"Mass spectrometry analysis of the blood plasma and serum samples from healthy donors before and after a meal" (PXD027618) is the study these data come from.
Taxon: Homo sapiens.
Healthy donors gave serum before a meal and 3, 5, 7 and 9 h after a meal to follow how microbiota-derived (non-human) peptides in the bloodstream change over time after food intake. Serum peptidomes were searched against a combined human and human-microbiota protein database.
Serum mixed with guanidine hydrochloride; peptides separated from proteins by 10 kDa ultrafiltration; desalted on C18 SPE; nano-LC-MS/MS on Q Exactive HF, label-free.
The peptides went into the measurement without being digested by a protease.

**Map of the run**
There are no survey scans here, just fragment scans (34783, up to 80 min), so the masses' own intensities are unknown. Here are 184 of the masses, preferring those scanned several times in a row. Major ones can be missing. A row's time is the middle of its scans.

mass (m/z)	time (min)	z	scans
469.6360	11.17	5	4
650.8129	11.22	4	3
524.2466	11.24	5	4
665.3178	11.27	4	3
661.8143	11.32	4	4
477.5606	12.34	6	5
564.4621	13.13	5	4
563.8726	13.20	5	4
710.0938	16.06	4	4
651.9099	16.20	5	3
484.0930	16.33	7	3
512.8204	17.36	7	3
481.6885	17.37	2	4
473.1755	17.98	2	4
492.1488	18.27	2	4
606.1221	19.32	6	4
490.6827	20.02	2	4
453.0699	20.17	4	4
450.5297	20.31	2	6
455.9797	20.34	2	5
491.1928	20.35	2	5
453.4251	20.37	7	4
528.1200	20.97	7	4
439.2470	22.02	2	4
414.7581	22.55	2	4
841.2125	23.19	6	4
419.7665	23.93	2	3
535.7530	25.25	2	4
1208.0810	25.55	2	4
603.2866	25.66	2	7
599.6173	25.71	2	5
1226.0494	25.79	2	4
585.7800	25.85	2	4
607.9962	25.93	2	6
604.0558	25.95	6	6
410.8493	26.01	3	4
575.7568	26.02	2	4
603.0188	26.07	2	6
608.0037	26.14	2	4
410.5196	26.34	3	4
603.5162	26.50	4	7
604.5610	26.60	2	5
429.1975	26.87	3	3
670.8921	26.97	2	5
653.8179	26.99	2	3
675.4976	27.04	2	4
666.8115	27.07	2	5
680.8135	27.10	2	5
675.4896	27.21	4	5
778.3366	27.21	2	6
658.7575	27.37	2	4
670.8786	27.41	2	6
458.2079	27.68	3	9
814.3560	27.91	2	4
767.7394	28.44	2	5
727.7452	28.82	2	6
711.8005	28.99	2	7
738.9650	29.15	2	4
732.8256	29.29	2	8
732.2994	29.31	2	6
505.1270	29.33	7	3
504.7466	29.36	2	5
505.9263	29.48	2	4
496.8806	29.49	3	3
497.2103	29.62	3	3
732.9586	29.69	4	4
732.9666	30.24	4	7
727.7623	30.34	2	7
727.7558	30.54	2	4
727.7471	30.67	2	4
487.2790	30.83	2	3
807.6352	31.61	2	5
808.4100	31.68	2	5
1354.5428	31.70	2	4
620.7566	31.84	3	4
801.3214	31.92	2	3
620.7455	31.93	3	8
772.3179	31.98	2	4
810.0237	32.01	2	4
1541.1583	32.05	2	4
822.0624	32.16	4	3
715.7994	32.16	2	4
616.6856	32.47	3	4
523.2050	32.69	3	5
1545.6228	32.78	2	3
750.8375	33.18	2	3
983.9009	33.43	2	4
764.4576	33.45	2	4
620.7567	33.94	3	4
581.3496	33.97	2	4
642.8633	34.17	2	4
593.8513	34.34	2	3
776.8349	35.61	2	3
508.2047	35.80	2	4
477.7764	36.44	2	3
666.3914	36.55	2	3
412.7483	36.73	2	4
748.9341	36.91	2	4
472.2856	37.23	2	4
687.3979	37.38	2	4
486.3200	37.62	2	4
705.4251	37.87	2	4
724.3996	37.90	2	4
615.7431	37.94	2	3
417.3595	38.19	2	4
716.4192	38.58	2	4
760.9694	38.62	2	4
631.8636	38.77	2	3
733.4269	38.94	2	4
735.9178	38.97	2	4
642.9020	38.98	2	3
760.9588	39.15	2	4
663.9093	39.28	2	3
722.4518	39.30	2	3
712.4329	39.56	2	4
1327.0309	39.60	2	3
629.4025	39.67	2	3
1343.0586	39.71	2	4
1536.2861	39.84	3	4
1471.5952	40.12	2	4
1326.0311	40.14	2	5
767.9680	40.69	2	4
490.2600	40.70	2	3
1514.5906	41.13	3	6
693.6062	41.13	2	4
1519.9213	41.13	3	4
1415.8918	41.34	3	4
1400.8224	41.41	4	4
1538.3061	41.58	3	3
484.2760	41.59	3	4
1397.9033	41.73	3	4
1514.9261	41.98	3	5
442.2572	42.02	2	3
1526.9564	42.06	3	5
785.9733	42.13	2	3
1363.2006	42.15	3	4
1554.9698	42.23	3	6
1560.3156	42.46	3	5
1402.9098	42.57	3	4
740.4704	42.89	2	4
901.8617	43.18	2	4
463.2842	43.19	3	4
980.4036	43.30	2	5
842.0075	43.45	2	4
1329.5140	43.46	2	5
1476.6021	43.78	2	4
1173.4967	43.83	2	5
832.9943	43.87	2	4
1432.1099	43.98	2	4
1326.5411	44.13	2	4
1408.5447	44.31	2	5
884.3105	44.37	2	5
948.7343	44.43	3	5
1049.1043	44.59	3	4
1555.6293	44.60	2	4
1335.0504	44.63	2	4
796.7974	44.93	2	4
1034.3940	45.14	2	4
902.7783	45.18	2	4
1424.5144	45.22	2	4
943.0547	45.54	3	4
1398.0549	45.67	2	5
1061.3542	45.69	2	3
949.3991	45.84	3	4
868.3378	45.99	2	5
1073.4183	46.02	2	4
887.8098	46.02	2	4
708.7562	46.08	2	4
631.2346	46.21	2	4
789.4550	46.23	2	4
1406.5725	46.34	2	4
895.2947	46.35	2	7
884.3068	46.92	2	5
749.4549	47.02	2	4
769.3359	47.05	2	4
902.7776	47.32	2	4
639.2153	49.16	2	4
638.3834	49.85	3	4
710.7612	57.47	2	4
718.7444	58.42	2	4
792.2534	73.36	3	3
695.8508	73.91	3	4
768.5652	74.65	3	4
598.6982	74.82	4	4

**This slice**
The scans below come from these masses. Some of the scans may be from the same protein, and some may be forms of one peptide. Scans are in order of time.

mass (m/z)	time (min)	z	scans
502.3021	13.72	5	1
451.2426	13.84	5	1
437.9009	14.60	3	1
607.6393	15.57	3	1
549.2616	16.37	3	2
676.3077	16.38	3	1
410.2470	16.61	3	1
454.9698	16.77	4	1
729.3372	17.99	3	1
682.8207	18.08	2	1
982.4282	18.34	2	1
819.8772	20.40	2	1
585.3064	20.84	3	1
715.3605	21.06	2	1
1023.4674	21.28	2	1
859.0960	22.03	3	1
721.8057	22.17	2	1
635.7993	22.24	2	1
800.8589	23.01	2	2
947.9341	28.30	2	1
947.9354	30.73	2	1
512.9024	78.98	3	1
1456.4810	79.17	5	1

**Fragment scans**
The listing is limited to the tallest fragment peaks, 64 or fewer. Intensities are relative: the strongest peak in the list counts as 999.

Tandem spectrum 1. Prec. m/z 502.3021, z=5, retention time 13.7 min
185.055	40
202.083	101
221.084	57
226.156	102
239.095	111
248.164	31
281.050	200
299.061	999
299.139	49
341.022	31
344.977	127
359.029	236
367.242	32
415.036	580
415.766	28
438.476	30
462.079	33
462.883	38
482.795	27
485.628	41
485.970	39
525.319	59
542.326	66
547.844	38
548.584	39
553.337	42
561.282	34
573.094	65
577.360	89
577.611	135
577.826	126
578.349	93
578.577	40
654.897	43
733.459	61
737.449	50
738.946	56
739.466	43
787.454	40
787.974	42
Explained peaks: {"y2": 248.164, "y10 2+": 542.326, "y12 2+": 654.897, "y14 2+": 738.946, "y15 3+": 525.319, "b2": 202.083, "b3": 299.139, "b2-NH3": 185.055, "b16-H2O 2+": 787.974}
What it could be: {"SNPPKPKGKPPAPKPASPKKNIKT": 0.90}
Source protein: Secreted frizzled-related protein 4 (SFRP4, Q6FHJ7)

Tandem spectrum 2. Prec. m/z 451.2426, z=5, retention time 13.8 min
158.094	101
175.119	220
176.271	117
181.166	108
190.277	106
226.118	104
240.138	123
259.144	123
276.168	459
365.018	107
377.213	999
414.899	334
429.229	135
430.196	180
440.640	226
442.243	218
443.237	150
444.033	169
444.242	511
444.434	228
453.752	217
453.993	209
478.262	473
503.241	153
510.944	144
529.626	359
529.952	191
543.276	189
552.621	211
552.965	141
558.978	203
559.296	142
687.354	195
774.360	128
Explained peaks: {"y1": 175.119, "y2": 276.168, "y3": 377.213, "y4": 478.262, "b4": 430.196, "b5": 543.276, "b8 2+": 429.229, "b11 3+": 414.899, "b15 3+": 529.626, "y1-NH3": 158.094, "y2-NH3": 259.144}
What it could be: {"GDKELRTGKEKVTSGSTTTTR": 0.90}
Source protein: Fibrinogen alpha chain (FGA, P02671)

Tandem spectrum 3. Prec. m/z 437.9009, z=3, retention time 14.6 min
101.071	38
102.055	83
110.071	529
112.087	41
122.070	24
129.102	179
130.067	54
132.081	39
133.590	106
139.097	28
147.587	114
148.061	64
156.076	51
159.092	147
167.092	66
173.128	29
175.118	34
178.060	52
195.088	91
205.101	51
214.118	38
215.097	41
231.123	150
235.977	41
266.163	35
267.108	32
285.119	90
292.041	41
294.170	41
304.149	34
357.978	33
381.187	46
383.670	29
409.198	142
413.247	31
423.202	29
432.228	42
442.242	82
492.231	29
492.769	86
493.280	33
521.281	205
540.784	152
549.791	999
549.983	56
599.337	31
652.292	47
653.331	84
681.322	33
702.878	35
Explained peaks: {"y1": 175.118, "y9 2+": 442.242, "y10 2+": 492.769, "y11 2+": 521.281, "y12 2+": 549.791, "b3": 214.118, "y12-H2O 2+": 540.784, "precursor-NH3 3+": 432.228, "immonium R-NH3": 112.087}
What it could be: {"GGVGGTGGVGNRAPR": 0.90}
Source protein: Multimerin-1 (MMRN1, Q13201)

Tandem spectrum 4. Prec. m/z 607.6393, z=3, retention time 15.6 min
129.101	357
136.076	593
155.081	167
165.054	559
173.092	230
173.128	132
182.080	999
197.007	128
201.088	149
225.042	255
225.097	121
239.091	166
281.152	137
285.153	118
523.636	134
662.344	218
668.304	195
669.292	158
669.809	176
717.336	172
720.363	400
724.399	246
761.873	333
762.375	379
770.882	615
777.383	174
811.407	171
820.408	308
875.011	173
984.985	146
Explained peaks: {"y1": 182.080, "y2": 281.152, "b2": 201.088, "b6": 668.304, "b13 2+": 720.363, "b14 2+": 770.882, "b15 2+": 820.408, "b14-H2O 2+": 761.873, "b14-NH3 2+": 762.375, "b15-H2O 2+": 811.407, "a2": 173.092, "int. SH": 225.097, "immonium Y": 136.076}
What it could be: {"AESHKDLGKKDTETVY": 0.90}
Source protein: Platelet endothelial cell adhesion molecule (PECAM1, P16284)

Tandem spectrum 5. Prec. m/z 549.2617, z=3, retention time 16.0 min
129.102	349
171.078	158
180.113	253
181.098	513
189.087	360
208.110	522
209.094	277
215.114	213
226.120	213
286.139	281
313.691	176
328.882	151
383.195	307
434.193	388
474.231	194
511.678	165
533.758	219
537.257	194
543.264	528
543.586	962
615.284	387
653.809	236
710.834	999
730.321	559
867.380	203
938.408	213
Explained peaks: {"y5": 615.284, "y6": 730.321, "y7": 867.380, "y7 2+": 434.193, "y8": 938.408, "y9 2+": 533.758, "y12 2+": 710.834, "b2": 226.120, "b2-H2O": 208.110, "b2-NH3": 209.094, "precursor-H2O 3+": 543.264, "precursor-NH3 3+": 543.586}
What it could be: {"QPPQEKAHDGGRYY": 0.90}
Source protein: Collagen alpha-1(I) chain (COL1A1, P02452)

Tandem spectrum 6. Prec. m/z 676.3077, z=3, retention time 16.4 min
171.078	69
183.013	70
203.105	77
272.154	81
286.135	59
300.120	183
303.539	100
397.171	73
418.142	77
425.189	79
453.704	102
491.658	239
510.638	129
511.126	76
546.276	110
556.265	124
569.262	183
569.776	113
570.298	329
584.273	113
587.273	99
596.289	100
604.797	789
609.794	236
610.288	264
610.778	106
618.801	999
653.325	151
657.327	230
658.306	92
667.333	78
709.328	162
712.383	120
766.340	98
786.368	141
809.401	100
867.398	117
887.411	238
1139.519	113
Explained peaks: {"y2": 203.105, "y5": 570.298, "y6": 657.327, "y7": 786.368, "y8": 887.411, "b7": 709.328, "b8": 766.340, "b9": 867.398, "y3-NH3": 300.120, "b4-NH3 2+": 171.078, "b9-H2O 2+": 425.189, "b10-H2O 2+": 453.704}
What it could be: {"RGGSTSYGTGSETESPRNPS": 0.90}
Source protein: Fibrinogen alpha chain (FGA, P02671)

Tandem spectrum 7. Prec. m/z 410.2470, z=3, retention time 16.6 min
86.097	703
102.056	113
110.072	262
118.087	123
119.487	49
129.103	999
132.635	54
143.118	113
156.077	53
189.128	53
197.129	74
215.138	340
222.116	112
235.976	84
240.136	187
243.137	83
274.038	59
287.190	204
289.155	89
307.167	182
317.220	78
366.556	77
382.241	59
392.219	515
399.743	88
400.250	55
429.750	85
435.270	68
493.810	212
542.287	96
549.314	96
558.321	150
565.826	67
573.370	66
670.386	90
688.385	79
Explained peaks: {"y1": 118.087, "y3": 317.220, "y6": 573.370, "y6 2+": 287.190, "y9 2+": 429.750, "y10 2+": 493.810, "y11 2+": 558.321, "b2": 243.137, "y7-H2O": 670.386, "y11-H2O 2+": 549.314, "a2": 215.138, "immonium L/I": 86.097, "immonium E": 102.056}
What it could be: {"LEKGLDGAKKAV": 0.99}
Source protein: Dermcidin (DCD, P81605), a common contaminant

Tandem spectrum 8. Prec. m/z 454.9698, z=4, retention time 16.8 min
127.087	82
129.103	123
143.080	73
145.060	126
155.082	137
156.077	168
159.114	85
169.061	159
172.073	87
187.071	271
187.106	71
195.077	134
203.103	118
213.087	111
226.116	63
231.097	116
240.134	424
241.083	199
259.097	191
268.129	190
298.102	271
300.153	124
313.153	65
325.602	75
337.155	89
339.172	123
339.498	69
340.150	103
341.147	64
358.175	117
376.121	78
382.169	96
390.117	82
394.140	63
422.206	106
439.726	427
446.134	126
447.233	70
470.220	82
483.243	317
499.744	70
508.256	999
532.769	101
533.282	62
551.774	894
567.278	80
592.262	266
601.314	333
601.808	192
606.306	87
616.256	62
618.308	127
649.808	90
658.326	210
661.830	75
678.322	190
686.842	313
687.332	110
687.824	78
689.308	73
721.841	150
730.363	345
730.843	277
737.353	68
Explained peaks: {"y1": 156.077, "y8 2+": 508.256, "y8 3+": 339.172, "y9 2+": 551.774, "y10 2+": 601.314, "y11 2+": 658.326, "y12 2+": 686.842, "y13 2+": 730.363, "b2": 259.097, "b6": 616.256, "y6-H2O 2+": 422.206, "y8-NH3 2+": 499.744, "y11-NH3 2+": 649.808, "y12-NH3 2+": 678.322, "y13-NH3 2+": 721.841, "b2-H2O": 241.083, "b3-H2O": 340.150, "a2": 231.097, "int. PG-CO": 127.087, "int. SG": 145.060, "int. PG": 155.082, "int. VS-CO": 159.114, "int. GN": 172.073, "int. VS": 187.106, "int. VSGN": 358.175}
What it could be: {"EEVSGNVSPGTRREYH": 0.99}
Source protein: Fibrinogen alpha chain (FGA, P02671)

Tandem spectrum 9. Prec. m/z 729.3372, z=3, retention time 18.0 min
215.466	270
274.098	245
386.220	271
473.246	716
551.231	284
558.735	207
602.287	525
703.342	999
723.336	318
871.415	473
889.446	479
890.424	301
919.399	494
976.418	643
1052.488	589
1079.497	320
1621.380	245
Explained peaks: {"y3": 386.220, "y4": 473.246, "y5": 602.287, "y6": 703.342, "y8": 919.399, "y9": 976.418, "b9": 889.446, "b10": 1052.488, "b9-H2O": 871.415, "precursor-H2O 3+": 723.336}
What it could be: {"EITRGGSTSYGTGSETESPRN": 0.90}
Source protein: Fibrinogen alpha chain (FGA, P02671)

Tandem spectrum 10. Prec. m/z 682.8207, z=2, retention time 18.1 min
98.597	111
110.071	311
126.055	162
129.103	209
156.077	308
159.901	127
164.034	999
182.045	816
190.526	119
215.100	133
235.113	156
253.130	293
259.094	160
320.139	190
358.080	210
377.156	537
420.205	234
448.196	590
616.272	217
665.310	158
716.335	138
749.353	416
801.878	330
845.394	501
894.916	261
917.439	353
Explained peaks: {"y1": 156.077, "y2": 253.130, "y8": 749.353, "y10": 917.439, "b3": 320.139, "b4": 377.156, "b5": 448.196, "b7": 616.272, "immonium H": 110.071}
What it could be: {"[-17.0265]-QAHGAPAPPSGSAPH": 0.90}
Source protein: Pro-adrenomedullin (ADM, P35318)

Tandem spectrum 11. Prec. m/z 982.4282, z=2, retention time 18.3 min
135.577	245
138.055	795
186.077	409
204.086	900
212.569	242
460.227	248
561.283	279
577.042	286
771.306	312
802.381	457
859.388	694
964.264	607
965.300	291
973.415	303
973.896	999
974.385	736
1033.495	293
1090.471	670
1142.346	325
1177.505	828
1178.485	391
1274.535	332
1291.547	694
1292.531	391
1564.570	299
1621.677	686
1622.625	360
Explained peaks: {"y4": 460.227, "y8": 802.381, "y9": 859.388, "y12": 1090.471, "y13": 1177.505, "y14": 1291.547, "y17": 1621.677, "y14-NH3": 1274.535, "precursor-H2O 2+": 973.415, "precursor-NH3 2+": 973.896}
What it could be: {"PSSAGSWNSGSSGPGSTGNRN": 0.90}
Source protein: Fibrinogen alpha chain (FGA, P02671)

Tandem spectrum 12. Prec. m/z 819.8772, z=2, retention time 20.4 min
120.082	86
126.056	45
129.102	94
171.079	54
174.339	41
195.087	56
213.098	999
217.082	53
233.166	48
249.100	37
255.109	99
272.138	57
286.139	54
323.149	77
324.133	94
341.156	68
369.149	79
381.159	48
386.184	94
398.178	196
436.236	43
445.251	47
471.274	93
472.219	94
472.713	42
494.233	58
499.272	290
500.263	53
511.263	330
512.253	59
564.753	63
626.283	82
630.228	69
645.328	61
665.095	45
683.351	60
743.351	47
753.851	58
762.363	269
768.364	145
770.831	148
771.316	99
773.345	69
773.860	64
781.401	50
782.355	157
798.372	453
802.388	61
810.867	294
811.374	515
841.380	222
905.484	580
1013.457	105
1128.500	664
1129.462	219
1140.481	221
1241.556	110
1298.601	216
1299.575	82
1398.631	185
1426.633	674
Explained peaks: {"y2": 213.098, "y3": 341.156, "y4": 398.178, "y5": 511.263, "y6": 626.283, "y8": 841.380, "y11": 1140.481, "y14 2+": 762.363, "b2": 272.138, "b3": 386.184, "b6": 683.351, "b7": 798.372, "b9": 1013.457, "b10": 1128.500, "b10 2+": 564.753, "b11": 1241.556, "b12": 1298.601, "b13": 1426.633, "b14 2+": 782.355, "y2-H2O": 195.087, "y3-NH3": 324.133, "y4-NH3": 381.159, "y5-NH3": 494.233, "y14-NH3 2+": 753.851, "b2-NH3": 255.109, "b3-NH3": 369.149, "b14-H2O 2+": 773.345, "b14-NH3 2+": 773.860, "precursor-H2O 2+": 810.867, "precursor-NH3 2+": 811.374, "int. DLG": 286.139}
What it could be: {"DRNLPSDSQDLGQHG": 0.99}
Source protein: Serglycin (SRGN, P10124)

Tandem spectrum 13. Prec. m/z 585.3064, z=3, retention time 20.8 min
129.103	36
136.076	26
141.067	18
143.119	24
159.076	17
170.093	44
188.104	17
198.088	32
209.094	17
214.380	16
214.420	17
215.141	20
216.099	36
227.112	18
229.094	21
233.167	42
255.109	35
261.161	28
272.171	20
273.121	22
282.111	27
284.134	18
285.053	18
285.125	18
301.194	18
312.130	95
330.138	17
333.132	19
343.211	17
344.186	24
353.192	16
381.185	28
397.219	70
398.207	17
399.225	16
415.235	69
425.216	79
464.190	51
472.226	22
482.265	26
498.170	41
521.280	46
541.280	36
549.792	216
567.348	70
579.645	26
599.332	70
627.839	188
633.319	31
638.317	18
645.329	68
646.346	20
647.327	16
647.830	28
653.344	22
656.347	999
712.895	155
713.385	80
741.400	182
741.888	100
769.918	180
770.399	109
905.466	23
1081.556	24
Compared with scan 3, this peptide measures about 442.22 Da heavier. Recurring here: scan 3's y11 2+ and y12 2+. Shifted by that mass: that scan's b3 to 656.347 (b9 here).
Explained peaks: {"y2": 272.171, "y3": 343.211, "y11 2+": 521.280, "y12 2+": 549.792, "y13 2+": 599.332, "y14 2+": 627.839, "y16 2+": 712.895, "y17 2+": 741.400, "y18 2+": 769.918, "b3": 216.099, "b4": 273.121, "b5": 330.138, "b9": 656.347, "b11": 770.399, "b19 2+": 741.888, "y6-NH3": 653.344, "y12-NH3": 1081.556, "y12-NH3 2+": 541.280, "y15-NH3 2+": 647.830, "b3-H2O": 198.088, "b4-H2O": 255.109, "b5-H2O": 312.130, "b6-H2O": 425.216, "b9-H2O": 638.317, "a3": 188.104, "precursor-NH3 3+": 579.645, "int. GT-H2O": 141.067, "int. GT": 159.076}
What it could be: {"GGTGGIGGVGGTGGVGNRAPR": 0.90}
Source protein: Multimerin-1 (MMRN1, Q13201)

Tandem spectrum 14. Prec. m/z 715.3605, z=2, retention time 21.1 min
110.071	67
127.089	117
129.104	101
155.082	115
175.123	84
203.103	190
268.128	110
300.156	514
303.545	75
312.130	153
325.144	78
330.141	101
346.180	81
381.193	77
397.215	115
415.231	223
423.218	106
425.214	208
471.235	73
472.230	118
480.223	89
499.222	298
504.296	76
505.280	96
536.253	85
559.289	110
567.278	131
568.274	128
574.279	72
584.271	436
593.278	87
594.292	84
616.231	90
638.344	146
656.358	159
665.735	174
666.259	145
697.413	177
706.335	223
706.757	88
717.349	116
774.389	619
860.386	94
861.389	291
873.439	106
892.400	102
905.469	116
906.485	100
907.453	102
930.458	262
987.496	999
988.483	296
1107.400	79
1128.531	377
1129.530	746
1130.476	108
Explained peaks: {"y3": 346.180, "y6": 559.289, "y8": 717.349, "y9": 774.389, "y10": 873.439, "y11": 930.458, "y12": 987.496, "b5": 330.141, "b5-H2O": 312.130, "b6-H2O": 425.214, "precursor-H2O 2+": 706.335}
What it could be: {"GGTGGIGGVGGTGGVGNR": 0.90}
Source protein: Multimerin-1 (MMRN1, Q13201)

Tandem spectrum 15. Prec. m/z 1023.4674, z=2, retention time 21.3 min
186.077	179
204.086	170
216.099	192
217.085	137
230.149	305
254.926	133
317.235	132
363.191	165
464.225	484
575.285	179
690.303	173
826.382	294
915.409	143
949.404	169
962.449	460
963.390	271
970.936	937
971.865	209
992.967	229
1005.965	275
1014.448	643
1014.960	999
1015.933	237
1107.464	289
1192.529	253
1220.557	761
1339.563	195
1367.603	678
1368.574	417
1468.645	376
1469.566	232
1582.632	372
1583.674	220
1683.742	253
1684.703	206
Explained peaks: {"y3": 363.191, "y7": 826.382, "b2": 217.085, "b6": 690.303, "b9": 963.390, "b11": 1107.464, "b12": 1220.557, "b13": 1367.603, "b14": 1468.645, "b16": 1683.742, "b18 2+": 970.936, "b18-NH3 2+": 962.449, "precursor-H2O 2+": 1014.448, "precursor-NH3 2+": 1014.960, "int. TN": 216.099, "int. TK": 230.149}
What it could be: {"SETESRGSESGIFTNTKES": 0.99}
Source protein: Fibrinogen alpha chain (FGA, P02671)

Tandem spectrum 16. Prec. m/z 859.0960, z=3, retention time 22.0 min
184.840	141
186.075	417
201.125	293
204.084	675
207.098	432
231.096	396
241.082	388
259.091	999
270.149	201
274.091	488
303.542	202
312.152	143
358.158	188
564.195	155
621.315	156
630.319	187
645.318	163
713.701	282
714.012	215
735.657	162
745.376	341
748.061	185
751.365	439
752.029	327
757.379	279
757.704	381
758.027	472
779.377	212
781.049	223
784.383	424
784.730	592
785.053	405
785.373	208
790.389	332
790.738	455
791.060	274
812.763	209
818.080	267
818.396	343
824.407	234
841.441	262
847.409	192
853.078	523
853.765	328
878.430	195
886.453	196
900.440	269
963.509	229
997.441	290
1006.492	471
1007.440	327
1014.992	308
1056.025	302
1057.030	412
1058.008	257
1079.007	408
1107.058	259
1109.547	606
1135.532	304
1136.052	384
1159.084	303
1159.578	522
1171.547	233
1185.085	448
Explained peaks: {"y2": 207.098, "y20 2+": 1109.547, "y21 2+": 1159.084, "b2": 259.091, "b3": 358.158, "b19 2+": 1079.007, "b20 2+": 1135.532, "b21 2+": 1185.085, "y19-H2O 2+": 1057.030, "b2-H2O": 241.082, "a2": 231.096, "precursor-H2O 3+": 853.078, "y21 2+ isotope": 1159.578}
What it could be: {"EEVSGNVSPGTRREYHTEKLVTS": 0.60}
Source protein: Fibrinogen alpha chain (FGA, P02671), if the peptide is right

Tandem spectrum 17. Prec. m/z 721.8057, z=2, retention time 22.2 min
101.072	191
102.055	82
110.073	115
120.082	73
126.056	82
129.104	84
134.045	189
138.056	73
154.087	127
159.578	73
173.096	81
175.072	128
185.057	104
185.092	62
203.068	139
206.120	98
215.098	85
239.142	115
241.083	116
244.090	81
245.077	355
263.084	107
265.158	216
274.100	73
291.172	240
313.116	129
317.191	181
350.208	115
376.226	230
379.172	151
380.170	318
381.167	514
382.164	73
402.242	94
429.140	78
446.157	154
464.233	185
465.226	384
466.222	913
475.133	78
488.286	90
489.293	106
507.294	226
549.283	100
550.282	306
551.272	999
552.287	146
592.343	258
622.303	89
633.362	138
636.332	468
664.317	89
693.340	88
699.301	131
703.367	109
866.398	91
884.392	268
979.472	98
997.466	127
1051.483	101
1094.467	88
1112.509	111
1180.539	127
Explained peaks: {"y1": 134.045, "y2": 263.084, "y6": 699.301, "y8": 884.392, "y9": 997.466, "y10": 1112.509, "b2": 203.068, "b4": 446.157, "b10": 1051.483, "b11": 1180.539, "y2-H2O": 245.077, "y9-H2O": 979.472, "y10-H2O": 1094.467, "b2-H2O": 185.057, "b3-H2O": 313.116, "a2": 175.072, "int. GQHG": 380.170, "immonium Q": 101.072, "immonium E": 102.055, "immonium H": 110.073}
What it could be: {"DSQDLGQHGLEED": 0.99}
Source protein: Serglycin (SRGN, P10124)

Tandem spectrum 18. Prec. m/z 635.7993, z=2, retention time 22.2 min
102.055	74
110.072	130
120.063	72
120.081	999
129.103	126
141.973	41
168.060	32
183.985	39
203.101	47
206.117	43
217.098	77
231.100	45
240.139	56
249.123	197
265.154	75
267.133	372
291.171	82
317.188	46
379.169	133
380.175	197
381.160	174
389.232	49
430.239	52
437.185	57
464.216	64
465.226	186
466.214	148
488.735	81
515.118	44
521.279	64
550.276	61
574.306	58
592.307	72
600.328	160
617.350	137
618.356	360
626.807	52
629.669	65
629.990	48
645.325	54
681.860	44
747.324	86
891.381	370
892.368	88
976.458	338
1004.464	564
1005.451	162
Explained peaks: {"y2": 267.133, "b2": 231.100, "b7": 747.324, "b9": 891.381, "b10": 1004.464, "y1-H2O": 102.055, "y2-H2O": 249.123, "b9-H2O 2+": 437.185, "a2": 203.101, "immonium F": 120.081}
What it could be: {"TESRGSESGIFT": 0.85}
Source protein: Fibrinogen alpha chain (FGA, P02671)

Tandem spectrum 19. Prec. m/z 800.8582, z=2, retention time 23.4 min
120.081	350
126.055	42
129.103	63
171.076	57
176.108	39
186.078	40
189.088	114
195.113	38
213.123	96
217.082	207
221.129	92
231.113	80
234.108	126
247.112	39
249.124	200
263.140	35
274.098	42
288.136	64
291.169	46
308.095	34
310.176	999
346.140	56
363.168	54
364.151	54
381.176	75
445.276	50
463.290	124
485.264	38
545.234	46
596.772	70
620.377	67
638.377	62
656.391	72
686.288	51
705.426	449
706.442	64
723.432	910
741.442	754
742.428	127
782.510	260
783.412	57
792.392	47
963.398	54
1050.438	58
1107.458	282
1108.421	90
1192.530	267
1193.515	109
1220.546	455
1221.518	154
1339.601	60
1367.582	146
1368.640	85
Relative to scan 15, the neutral mass is about 445.22 Da lighter. Shared peaks include that scan's b2, b9, b11, b12 and b13.
Explained peaks: {"y2": 234.108, "y3": 381.176, "b2": 217.082, "b9": 963.398, "b10": 1050.438, "b11": 1107.458, "b12": 1220.546, "b13": 1367.582, "y3-H2O": 363.168, "y3-NH3": 364.151, "b11-H2O 2+": 545.234, "a2": 189.088, "immonium F": 120.081}
What it could be: {"SETESRGSESGIFTN": 0.90}
Source protein: Fibrinogen alpha chain (FGA, P02671)

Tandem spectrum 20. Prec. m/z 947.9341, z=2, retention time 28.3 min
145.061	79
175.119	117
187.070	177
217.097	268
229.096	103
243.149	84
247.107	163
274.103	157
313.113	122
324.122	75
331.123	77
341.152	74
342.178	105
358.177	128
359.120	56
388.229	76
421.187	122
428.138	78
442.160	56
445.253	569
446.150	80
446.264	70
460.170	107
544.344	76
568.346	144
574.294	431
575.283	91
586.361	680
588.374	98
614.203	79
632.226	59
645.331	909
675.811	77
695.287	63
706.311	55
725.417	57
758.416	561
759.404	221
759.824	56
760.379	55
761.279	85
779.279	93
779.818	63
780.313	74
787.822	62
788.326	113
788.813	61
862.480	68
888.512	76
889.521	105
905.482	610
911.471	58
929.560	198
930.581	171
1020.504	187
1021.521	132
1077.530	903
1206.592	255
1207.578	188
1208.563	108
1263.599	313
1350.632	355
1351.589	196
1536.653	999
Explained peaks: {"y1": 175.119, "y4": 388.229, "y5": 445.253, "y6": 574.294, "y7": 645.331, "y8": 758.416, "y9": 905.482, "y10": 1020.504, "y11": 1077.530, "y13": 1263.599, "y14": 1350.632, "y14 2+": 675.811, "int. SG": 145.061, "int. AD": 187.070, "int. ADS": 274.103, "int. ADSG": 331.123, "int. GEGD": 359.120}
What it could be: {"AWTADSGEGDFLAEGGGVR": 0.99}
Source protein: Fibrinogen alpha chain (FGA, P02671)

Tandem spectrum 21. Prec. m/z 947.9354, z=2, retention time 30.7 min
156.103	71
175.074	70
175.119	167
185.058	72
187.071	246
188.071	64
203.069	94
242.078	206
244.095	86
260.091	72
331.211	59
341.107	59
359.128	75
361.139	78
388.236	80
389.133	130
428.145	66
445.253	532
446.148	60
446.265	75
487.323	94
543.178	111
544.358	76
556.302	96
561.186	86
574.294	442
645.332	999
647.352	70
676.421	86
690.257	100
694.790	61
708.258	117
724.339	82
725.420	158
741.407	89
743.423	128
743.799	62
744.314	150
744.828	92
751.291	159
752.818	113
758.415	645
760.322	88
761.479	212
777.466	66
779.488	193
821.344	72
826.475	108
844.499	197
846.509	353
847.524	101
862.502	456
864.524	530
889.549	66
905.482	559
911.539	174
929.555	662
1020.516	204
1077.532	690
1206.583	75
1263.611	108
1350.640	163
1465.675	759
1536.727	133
Same precursor as scan 20, but 2 min later. The peaks in common include that scan's y6, y7, y8, y9, y10, y11, y13 and y14.
Explained peaks: {"y1": 175.119, "y3": 331.211, "y4": 388.236, "y5": 445.253, "y6": 574.294, "y7": 645.332, "y8": 758.415, "y9": 905.482, "y10": 1020.516, "y11": 1077.532, "y12": 1206.583, "y13": 1263.611, "y14": 1350.640, "y15": 1465.675, "y15-H2O 2+": 724.339, "y16-NH3 2+": 760.322, "int. DS-CO": 175.074, "int. DS-H2O": 185.058, "int. AD": 187.071, "int. DS": 203.069, "int. DSG-H2O": 242.078, "int. GEG": 244.095, "int. DSG": 260.091, "int. DSGE": 389.133}
What it could be: {"AWTADSGEGDFLAEGGGVR": 0.99}
Source protein: Fibrinogen alpha chain (FGA, P02671)

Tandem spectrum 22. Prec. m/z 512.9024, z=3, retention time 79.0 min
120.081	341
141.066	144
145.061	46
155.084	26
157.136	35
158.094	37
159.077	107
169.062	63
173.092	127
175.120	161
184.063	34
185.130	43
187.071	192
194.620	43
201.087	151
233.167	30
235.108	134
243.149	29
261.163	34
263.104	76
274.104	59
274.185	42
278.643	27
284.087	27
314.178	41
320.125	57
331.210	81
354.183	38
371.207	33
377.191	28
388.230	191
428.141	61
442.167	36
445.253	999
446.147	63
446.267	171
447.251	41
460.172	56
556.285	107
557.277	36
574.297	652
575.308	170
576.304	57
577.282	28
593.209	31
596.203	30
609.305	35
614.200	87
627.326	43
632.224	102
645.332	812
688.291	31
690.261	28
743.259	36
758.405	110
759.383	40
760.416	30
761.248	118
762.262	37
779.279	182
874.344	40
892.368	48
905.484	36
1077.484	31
Relative to scan 20, the neutral mass is about 358.17 Da lighter. The peaks in common include that scan's y1, y4, y5, y6, y7, y8 and y9.
Explained peaks: {"y1": 175.120, "y2": 274.185, "y3": 331.210, "y4": 388.230, "y4 2+": 194.620, "y5": 445.253, "y6": 574.297, "y7": 645.332, "y8": 758.405, "y9": 905.484, "b2": 187.071, "b3": 274.104, "b5": 460.172, "b7": 632.224, "b8": 779.279, "b9": 892.368, "y1-NH3": 158.094, "y3-NH3": 314.178, "y4-NH3": 371.207, "y6-H2O": 556.285, "y6-NH3": 557.277, "y6-H2O 2+": 278.643, "y7-H2O": 627.326, "b2-H2O": 169.062, "b7-H2O": 614.200, "a2": 159.077, "int. SG": 145.061, "int. LA-CO": 157.136, "int. AE-CO": 173.092, "int. LA": 185.130, "int. AE": 201.087, "int. DF-CO": 235.108, "int. DF": 263.104, "int. GDF": 320.125, "immonium F": 120.081}
What it could be: {"ADSGEGDFLAEGGGVR": 0.99}
Source protein: Fibrinogen alpha chain (FGA, P02671)

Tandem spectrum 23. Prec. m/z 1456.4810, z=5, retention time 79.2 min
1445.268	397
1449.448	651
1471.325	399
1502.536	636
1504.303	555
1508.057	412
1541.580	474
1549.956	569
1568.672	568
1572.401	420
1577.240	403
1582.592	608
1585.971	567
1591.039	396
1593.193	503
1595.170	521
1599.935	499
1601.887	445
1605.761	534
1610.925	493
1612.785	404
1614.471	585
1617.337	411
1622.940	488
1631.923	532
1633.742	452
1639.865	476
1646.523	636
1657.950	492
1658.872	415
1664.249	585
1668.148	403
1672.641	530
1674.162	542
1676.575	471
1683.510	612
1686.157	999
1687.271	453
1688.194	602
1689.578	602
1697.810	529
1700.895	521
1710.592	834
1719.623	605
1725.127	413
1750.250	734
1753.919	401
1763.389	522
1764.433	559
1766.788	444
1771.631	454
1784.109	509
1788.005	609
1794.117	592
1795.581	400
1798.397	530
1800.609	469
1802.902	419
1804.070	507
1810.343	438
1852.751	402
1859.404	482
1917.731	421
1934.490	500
Explained peaks: none
What it could be: not identified

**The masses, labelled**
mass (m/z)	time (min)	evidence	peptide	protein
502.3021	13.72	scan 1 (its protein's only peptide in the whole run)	SNPPKPKGKPPAPKPASPKKNIKT	SFRP4 (rests on one peptide)
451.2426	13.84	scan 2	GDKELRTGKEKVTSGSTTTTR	FGA
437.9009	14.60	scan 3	GGVGGTGGVGNRAPR	MMRN1
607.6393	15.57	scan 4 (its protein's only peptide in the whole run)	AESHKDLGKKDTETVY	PECAM1 (rests on one peptide)
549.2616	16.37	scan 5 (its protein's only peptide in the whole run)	QPPQEKAHDGGRYY	COL1A1 (rests on one peptide)
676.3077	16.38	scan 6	RGGSTSYGTGSETESPRNPS	FGA
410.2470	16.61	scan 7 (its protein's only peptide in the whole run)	LEKGLDGAKKAV	DCD, a contaminant (rests on one peptide)
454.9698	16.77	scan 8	EEVSGNVSPGTRREYH	FGA
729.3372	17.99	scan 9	EITRGGSTSYGTGSETESPRN	FGA
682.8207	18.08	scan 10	[-17.0265]-QAHGAPAPPSGSAPH	ADM
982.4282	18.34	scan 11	PSSAGSWNSGSSGPGSTGNRN	FGA
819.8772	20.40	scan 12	DRNLPSDSQDLGQHG	SRGN
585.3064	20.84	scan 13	GGTGGIGGVGGTGGVGNRAPR	MMRN1
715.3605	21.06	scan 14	GGTGGIGGVGGTGGVGNR	MMRN1
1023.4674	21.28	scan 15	SETESRGSESGIFTNTKES	FGA
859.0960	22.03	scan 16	EEVSGNVSPGTRREYHTEKLVTS (uncertain)	FGA, if the peptide is right
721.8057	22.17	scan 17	DSQDLGQHGLEED	SRGN
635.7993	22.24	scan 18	TESRGSESGIFT	FGA
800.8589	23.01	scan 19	SETESRGSESGIFTN	FGA
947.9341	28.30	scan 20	AWTADSGEGDFLAEGGGVR	FGA
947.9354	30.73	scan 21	AWTADSGEGDFLAEGGGVR	FGA
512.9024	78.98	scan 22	ADSGEGDFLAEGGGVR	FGA
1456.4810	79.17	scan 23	unassigned	-

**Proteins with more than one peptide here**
- Scans 2, 6, 8, 9, 11, 15, 18, 19, 20, 21 and 22: 10 peptides of Fibrinogen alpha chain (FGA, P02671). These scans cover residues 17-35, 268-309, 414-429, 438-458 and 542-560 of its 866 residues. Scan 16 may belong here too.
- Scans 3, 13 and 14: 3 peptides of Multimerin-1 (MMRN1, Q13201). These scans cover residues 160-180 of its 1228 residues.
- Scans 12 and 17: 2 peptides of Serglycin (SRGN, P10124). These scans cover residues 137-155 of its 158 residues.